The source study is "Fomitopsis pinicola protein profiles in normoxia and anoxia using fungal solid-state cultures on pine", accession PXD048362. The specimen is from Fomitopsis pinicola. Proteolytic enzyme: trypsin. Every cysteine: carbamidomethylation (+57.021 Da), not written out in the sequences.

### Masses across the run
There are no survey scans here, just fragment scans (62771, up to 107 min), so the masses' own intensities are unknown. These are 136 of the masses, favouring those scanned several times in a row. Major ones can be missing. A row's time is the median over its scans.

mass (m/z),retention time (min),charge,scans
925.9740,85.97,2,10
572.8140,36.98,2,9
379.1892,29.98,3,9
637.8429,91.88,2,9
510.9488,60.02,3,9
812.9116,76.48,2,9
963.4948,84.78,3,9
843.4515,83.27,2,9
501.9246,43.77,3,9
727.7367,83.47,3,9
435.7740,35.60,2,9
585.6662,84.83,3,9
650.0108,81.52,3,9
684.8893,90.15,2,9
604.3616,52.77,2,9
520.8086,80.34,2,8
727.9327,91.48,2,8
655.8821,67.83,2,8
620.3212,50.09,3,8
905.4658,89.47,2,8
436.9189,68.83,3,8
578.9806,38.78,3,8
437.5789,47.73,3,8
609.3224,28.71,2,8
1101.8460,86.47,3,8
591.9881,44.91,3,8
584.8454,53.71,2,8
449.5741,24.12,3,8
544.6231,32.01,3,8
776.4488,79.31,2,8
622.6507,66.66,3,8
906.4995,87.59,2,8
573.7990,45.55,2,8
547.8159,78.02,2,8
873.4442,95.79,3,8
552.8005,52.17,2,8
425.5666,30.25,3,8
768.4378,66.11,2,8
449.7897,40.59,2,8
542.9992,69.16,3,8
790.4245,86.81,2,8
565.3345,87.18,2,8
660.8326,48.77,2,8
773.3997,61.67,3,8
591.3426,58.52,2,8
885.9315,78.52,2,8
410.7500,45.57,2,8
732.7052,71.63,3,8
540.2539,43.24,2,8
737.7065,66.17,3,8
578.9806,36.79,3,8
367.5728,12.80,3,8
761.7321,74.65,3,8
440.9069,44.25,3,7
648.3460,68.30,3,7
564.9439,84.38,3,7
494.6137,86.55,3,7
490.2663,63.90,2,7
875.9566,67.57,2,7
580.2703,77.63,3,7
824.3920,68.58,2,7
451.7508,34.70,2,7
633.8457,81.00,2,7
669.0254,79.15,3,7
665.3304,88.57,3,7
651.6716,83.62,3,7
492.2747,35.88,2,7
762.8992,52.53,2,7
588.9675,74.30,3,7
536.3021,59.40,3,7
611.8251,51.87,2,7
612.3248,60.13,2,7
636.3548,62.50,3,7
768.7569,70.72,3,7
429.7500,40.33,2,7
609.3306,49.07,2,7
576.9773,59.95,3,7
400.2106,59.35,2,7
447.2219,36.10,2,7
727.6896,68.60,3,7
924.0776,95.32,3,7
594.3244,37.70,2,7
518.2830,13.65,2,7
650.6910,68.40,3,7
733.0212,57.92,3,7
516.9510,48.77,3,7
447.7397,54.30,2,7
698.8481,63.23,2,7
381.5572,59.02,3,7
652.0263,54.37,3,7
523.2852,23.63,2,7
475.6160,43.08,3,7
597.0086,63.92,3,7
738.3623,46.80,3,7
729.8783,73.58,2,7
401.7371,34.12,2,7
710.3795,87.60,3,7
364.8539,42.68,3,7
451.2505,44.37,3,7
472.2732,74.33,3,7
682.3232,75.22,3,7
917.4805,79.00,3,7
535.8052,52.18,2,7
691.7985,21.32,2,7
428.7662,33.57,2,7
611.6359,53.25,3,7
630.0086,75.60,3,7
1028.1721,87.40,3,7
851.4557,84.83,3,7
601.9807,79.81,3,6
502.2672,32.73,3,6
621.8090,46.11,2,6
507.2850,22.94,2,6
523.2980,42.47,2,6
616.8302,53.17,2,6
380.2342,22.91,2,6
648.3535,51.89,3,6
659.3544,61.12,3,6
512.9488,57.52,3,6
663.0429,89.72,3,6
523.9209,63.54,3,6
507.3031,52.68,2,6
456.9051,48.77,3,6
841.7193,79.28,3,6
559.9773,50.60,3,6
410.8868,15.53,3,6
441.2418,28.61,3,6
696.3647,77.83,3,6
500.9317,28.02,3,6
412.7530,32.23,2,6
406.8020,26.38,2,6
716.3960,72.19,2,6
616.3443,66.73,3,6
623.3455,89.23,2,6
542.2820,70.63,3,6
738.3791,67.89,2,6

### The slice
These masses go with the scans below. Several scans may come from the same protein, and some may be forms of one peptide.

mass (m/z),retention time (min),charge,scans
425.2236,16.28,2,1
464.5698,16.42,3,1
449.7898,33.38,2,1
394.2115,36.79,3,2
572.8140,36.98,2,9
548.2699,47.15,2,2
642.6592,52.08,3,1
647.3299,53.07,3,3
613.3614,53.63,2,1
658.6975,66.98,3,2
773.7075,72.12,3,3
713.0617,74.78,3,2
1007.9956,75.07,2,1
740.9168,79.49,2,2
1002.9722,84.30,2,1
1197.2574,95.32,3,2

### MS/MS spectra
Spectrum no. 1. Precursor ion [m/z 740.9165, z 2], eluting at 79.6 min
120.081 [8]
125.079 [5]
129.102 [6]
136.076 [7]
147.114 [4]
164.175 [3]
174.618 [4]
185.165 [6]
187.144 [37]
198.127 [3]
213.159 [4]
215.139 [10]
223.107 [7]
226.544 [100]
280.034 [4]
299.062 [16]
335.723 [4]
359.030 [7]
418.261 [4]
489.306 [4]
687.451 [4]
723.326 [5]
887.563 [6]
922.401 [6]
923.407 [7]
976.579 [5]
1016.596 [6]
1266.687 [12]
Peak assignments:
mz,ion
147.114,y1
418.261,y4
489.306,y5
687.451,y7
887.563,y9
1016.596,y10
1266.687,y12
215.139,b2
129.102,y1-H2O
187.144,a2
136.076,Imm-Y
Putative peptide: TISYESLVVATGLK - near certain, 99%
Source protein: Sulfide:quinone oxidoreductase, mitochondrial (FOMPIDRAFT_148205, S8ESX1, Fomitopsis schrenkii)

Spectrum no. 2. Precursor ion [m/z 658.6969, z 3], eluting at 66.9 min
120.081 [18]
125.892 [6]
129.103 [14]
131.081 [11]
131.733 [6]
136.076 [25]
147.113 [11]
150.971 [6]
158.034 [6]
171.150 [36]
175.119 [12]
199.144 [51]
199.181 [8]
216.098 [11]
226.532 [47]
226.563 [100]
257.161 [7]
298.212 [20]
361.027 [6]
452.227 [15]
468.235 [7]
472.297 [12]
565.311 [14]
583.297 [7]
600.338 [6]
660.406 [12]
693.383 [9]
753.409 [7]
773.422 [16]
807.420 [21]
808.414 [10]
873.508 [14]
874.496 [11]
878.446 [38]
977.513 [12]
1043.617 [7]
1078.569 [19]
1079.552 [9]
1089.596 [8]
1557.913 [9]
Peak assignments:
mz,ion
175.119,y1
452.227,y3
565.311,y4
807.420,y6
878.446,y7
977.513,y8
1078.569,y9
199.144,b2
298.212,b3
171.150,a2
216.098,internal AGS
136.076,Imm-Y
Putative peptide: VVVVGAGSGGLTVANQIYNR - very likely, 90%
Source protein: Sulfide:quinone oxidoreductase, mitochondrial (FOMPIDRAFT_148205, S8ESX1, Fomitopsis schrenkii)

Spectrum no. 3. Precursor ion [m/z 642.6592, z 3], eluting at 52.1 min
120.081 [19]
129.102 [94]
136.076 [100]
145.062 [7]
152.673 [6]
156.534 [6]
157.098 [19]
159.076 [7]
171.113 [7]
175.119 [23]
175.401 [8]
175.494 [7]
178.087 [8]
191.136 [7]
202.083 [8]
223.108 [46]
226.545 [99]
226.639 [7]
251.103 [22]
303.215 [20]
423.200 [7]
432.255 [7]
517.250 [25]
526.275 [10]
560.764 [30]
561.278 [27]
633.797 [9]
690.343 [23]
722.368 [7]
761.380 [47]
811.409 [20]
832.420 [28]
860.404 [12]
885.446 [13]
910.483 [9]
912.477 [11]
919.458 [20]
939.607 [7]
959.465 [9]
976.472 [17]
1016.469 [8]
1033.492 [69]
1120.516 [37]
Peak assignments:
mz,ion
526.275,y5
811.409,y8
910.483,y9
885.446,y17++
157.098,b2
722.368,y7-H2O
129.102,a2
120.081,Imm-F
Putative peptide: GVGGFFSHNLVAVDAGNHK - toss-up, 60%; or other - toss-up, 40%
Source protein: Sulfide:quinone oxidoreductase, mitochondrial (FOMPIDRAFT_148205, S8ESX1, Fomitopsis schrenkii), if the peptide is right

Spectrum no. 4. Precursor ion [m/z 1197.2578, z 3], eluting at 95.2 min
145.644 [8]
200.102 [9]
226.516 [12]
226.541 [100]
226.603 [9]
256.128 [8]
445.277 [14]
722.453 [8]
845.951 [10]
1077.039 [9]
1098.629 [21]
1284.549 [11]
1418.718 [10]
Peak assignments:
mz,ion
445.277,y5
1098.629,y11
1077.039,y19++
1418.718,y26++
200.102,b3
256.128,internal GTP
Putative peptide: AAGTPLNEGDIAVLDANDYHYYQPGWTLVGAGLK - toss-up, 60%; or other - toss-up, 40%
Source protein: Sulfide:quinone oxidoreductase, mitochondrial (FOMPIDRAFT_148205, S8ESX1, Fomitopsis schrenkii), if the peptide is right

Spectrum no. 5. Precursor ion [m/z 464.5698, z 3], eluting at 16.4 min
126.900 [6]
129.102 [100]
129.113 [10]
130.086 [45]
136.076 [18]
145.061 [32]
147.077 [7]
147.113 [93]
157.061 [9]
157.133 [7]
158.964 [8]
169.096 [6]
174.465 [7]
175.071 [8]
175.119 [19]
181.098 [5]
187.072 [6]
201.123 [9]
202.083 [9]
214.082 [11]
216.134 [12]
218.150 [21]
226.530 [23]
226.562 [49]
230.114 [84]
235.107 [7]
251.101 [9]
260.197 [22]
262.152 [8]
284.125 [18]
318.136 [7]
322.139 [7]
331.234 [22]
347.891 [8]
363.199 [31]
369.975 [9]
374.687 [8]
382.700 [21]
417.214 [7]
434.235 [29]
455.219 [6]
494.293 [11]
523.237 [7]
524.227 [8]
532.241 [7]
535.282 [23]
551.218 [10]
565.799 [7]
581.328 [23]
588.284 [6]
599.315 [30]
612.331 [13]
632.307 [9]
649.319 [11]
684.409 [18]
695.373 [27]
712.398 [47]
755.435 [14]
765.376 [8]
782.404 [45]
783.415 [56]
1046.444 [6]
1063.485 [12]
Peak assignments:
mz,ion
175.119,y1
262.152,y2
363.199,y3
434.235,y4
535.282,y5
649.319,y6
1063.485,y10
532.241,y10++
201.123,b2
612.331,b6
417.214,y4-NH3
632.307,y6-NH3
1046.444,y10-NH3
523.237,y10-H2O++
129.113,Imm-R
Putative peptide: LSKPADMNTATSR - near certain, 99%
Source protein: PRA1 family protein (FOMPIDRAFT_1031860, S8F802, Fomitopsis schrenkii)
Apparently also in the isolation window: GSSNSYAIK [z=2] - b2 145.061, y1 147.113, y2 260.197, y3 331.234, y4 494.293, y5 581.328, y6 695.373, y7 782.404

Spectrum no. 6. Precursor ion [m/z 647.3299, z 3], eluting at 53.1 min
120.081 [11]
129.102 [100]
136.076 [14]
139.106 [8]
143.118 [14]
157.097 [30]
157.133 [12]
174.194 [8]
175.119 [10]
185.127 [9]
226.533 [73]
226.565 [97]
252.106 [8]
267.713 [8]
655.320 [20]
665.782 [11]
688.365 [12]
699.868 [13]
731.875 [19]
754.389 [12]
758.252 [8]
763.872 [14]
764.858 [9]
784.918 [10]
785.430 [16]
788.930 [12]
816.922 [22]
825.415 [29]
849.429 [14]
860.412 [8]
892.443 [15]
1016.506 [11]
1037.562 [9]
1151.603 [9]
Peak assignments: no ion series assigned
Putative peptide: unknown

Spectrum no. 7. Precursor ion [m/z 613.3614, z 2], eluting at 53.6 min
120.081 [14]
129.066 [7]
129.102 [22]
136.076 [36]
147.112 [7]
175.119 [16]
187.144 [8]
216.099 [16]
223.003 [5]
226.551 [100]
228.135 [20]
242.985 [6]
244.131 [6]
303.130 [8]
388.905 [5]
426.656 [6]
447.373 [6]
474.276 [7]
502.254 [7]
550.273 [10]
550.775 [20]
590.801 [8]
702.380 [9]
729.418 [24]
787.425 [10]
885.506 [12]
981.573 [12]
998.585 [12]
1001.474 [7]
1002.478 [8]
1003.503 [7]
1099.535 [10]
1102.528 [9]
Peak assignments:
mz,ion
147.112,y1
729.418,y7
885.506,y9
998.585,y10
228.135,b2
129.102,y1-H2O
502.254,y5-NH3
981.573,y10-NH3
244.131,internal TAA
Putative peptide: VQLGVPLTAAEK - very likely, 90%
Source protein: GmrSD restriction endonucleases N-terminal domain-containing protein (DAEQUDRAFT_728072, A0A165PIT6, Daedalea quercina)

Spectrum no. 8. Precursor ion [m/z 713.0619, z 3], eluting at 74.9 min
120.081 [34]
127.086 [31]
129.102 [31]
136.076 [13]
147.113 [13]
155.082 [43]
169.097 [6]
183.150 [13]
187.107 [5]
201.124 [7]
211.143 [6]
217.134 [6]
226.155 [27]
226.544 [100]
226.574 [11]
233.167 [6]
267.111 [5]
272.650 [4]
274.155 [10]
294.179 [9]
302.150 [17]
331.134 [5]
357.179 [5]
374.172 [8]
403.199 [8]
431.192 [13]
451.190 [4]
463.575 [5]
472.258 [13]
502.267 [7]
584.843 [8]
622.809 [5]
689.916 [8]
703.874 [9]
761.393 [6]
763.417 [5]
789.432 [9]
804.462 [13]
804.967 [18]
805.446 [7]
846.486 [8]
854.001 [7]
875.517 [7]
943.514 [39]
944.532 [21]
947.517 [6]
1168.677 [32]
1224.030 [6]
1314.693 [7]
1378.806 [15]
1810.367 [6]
Peak assignments: no ion series assigned
Putative peptide: none found

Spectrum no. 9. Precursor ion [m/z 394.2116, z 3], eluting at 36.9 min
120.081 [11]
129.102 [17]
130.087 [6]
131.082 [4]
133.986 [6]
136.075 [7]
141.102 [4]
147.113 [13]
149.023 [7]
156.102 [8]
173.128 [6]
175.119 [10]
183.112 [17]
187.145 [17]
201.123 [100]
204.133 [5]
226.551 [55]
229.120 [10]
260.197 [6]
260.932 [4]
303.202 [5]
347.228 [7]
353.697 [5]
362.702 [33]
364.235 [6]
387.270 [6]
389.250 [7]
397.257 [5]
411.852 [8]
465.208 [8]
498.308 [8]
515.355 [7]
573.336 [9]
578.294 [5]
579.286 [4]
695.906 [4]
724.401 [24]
Peak assignments: no ion series assigned
Putative peptide: no peptide assigned

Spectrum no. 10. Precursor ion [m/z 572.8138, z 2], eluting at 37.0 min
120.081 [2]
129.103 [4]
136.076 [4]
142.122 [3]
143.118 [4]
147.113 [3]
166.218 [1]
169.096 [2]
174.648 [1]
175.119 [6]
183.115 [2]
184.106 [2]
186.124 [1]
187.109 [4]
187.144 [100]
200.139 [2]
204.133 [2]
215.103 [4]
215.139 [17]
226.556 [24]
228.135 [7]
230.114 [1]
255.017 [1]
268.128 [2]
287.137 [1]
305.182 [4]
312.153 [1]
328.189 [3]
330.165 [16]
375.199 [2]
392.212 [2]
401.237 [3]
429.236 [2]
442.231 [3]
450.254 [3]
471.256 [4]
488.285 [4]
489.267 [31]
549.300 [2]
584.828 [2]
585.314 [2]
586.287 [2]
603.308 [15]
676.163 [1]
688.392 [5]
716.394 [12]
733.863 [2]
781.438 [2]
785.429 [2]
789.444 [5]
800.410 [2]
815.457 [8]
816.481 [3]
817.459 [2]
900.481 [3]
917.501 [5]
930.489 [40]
Peak assignments:
mz,ion
147.113,y1
204.133,y2
305.182,y3
392.212,y4
489.267,y5
603.308,y6
716.394,y7
815.457,y8
930.489,y9
215.139,b2
330.165,b3
429.236,b4
129.103,y1-H2O
186.124,y2-H2O
187.109,y2-NH3
471.256,y5-H2O
586.287,y6-NH3
312.153,b3-H2O
187.144,a2
401.237,a4
200.139,internal IN-CO
215.103,internal DV
228.135,internal IN
328.189,internal IDV
442.231,internal DVIN
Putative peptide: TIDVINPSTGK - near certain, 99%
Source protein: Aldehyde dehydrogenase (DAEQUDRAFT_751276, A0A165PPI0, Daedalea quercina)

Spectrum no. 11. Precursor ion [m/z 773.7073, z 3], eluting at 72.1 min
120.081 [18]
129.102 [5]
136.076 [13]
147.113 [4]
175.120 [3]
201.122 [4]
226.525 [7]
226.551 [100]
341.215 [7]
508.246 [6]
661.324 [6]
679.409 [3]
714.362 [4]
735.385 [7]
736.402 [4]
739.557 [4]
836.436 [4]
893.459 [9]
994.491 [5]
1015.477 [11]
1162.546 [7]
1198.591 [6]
Peak assignments:
mz,ion
147.113,y1
735.385,y7
836.436,y8
893.459,y9
994.491,y10
714.362,b7
1015.477,b10
508.246,b10++
1162.546,b11
129.102,y1-H2O
120.081,Imm-F
136.076,Imm-Y
Putative peptide: TGRGDQVSVDFYTGTPGMFGVK - very likely, 90%
Source protein: Sulfide:quinone oxidoreductase, mitochondrial (FOMPIDRAFT_148205, S8ESX1, Fomitopsis schrenkii)

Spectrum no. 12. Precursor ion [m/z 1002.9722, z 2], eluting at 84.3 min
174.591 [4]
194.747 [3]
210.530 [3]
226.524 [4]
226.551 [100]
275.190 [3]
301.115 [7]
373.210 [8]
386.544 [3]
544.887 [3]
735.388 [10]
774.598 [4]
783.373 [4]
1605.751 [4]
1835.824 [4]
Peak assignments:
mz,ion
735.388,y7
1605.751,y15
301.115,b3
Putative peptide: GDQVSVDFYTGTPGMFGVK - toss-up, 60%; or other - toss-up, 40%
Source protein: Sulfide:quinone oxidoreductase, mitochondrial (FOMPIDRAFT_148205, S8ESX1, Fomitopsis schrenkii), if the peptide is right

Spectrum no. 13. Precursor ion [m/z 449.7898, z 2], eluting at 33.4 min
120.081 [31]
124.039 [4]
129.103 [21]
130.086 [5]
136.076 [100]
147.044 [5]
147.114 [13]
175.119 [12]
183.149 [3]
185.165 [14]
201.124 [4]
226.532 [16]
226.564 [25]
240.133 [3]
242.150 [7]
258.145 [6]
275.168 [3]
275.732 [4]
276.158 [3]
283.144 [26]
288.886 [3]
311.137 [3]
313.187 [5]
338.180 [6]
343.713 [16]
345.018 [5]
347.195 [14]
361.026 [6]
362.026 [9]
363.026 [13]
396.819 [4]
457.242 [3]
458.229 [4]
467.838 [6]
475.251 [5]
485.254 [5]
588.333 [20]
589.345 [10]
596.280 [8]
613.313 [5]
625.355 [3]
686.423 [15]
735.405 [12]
Peak assignments: no ion series assigned
Putative peptide: unassigned

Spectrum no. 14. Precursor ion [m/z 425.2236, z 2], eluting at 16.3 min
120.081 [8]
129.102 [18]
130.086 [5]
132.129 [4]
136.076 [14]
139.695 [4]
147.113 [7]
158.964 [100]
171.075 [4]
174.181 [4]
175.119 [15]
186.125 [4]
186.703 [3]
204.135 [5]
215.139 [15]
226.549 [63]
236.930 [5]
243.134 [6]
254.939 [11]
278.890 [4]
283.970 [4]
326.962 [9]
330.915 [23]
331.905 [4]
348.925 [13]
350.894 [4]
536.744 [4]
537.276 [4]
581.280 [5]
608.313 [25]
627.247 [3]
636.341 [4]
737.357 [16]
Peak assignments: no ion series assigned
Putative peptide: no peptide assigned

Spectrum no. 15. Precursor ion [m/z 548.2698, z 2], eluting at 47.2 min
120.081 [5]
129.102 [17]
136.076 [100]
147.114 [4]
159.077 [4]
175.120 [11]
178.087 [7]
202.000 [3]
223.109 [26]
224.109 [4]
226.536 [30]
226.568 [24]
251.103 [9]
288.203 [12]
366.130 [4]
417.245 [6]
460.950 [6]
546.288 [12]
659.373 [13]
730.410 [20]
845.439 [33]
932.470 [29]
Peak assignments:
mz,ion
175.120,y1
288.203,y2
417.245,y3
546.288,y4
659.373,y5
730.410,y6
845.439,y7
932.470,y8
251.103,b2
366.130,b3
223.109,a2
136.076,Imm-Y
Putative peptide: YSDALEELR - near certain, 99%
Source protein: Sulfide:quinone oxidoreductase, mitochondrial (FOMPIDRAFT_148205, S8ESX1, Fomitopsis schrenkii)

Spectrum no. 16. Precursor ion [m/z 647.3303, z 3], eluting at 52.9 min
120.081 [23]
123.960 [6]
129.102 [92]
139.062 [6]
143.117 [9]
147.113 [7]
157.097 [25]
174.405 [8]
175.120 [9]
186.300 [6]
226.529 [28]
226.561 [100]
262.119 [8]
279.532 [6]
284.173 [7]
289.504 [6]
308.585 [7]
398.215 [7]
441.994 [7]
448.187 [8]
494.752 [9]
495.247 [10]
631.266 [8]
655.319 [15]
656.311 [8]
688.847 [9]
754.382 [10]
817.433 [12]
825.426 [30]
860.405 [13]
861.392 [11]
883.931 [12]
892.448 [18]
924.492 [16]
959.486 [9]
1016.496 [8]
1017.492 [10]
Peak assignments: no ion series assigned
Putative peptide: no confident match

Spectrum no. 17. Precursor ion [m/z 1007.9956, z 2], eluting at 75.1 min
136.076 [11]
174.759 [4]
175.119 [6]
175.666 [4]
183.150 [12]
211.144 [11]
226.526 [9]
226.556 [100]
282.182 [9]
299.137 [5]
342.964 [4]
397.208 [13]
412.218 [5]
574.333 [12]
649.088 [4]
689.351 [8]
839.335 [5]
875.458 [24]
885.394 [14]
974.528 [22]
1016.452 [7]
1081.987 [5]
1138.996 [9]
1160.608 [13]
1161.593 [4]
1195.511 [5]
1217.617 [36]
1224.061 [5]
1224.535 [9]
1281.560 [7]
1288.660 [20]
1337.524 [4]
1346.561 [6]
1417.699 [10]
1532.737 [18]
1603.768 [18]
Peak assignments:
mz,ion
175.119,y1
574.333,y5
689.351,y6
875.458,y8
974.528,y9
1160.608,y10
1217.617,y11
1288.660,y12
1417.699,y13
1532.737,y14
1603.768,y15
299.137,b3
412.218,b4
183.150,internal PL-CO
211.144,internal PL
282.182,internal PLA
397.208,internal PLAD
Putative peptide: NSPLADEAGWVSVDQGTLR - near certain, 99%
Source protein: Sulfide:quinone oxidoreductase, mitochondrial (FOMPIDRAFT_148205, S8ESX1, Fomitopsis schrenkii)

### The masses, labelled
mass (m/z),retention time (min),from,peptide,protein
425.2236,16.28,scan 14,unlabelled,-
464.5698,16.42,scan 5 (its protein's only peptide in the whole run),LSKPADMNTATSR,PRA1 family protein (S8F802) (rests on one peptide)
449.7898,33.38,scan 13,unlabelled,-
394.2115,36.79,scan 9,unlabelled,-
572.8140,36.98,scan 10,TIDVINPSTGK,Aldehyde dehydrogenase (A0A165PPI0)
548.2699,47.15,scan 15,YSDALEELR,"Sulfide:quinone oxidoreductase, mitochondrial (S8ESX1)"
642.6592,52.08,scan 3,GVGGFFSHNLVAVDAGNHK (uncertain),"Sulfide:quinone oxidoreductase, mitochondrial (S8ESX1), if the peptide is right"
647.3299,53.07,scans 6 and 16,unlabelled,-
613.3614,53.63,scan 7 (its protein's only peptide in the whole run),VQLGVPLTAAEK,GmrSD restriction endonucleases N-terminal domain-containing protein (A0A165PIT6) (rests on one peptide)
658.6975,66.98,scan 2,VVVVGAGSGGLTVANQIYNR,"Sulfide:quinone oxidoreductase, mitochondrial (S8ESX1)"
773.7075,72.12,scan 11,TGRGDQVSVDFYTGTPGMFGVK,"Sulfide:quinone oxidoreductase, mitochondrial (S8ESX1)"
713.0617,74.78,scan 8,unlabelled,-
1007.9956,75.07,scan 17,NSPLADEAGWVSVDQGTLR,"Sulfide:quinone oxidoreductase, mitochondrial (S8ESX1)"
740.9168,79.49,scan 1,TISYESLVVATGLK,"Sulfide:quinone oxidoreductase, mitochondrial (S8ESX1)"
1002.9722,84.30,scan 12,GDQVSVDFYTGTPGMFGVK (uncertain),"Sulfide:quinone oxidoreductase, mitochondrial (S8ESX1), if the peptide is right"
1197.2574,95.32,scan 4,AAGTPLNEGDIAVLDANDYHYYQPGWTLVGAGLK (uncertain),"Sulfide:quinone oxidoreductase, mitochondrial (S8ESX1), if the peptide is right"

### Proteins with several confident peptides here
- Scans 1, 2, 11, 15 and 17: 5 peptides of Sulfide:quinone oxidoreductase, mitochondrial (FOMPIDRAFT_148205, S8ESX1, Fomitopsis schrenkii). These scans cover residues 36-55, 132-145, 218-239, 241-249 and 303-321 of its 457 residues. Scans 3, 4 and 12 may belong here too.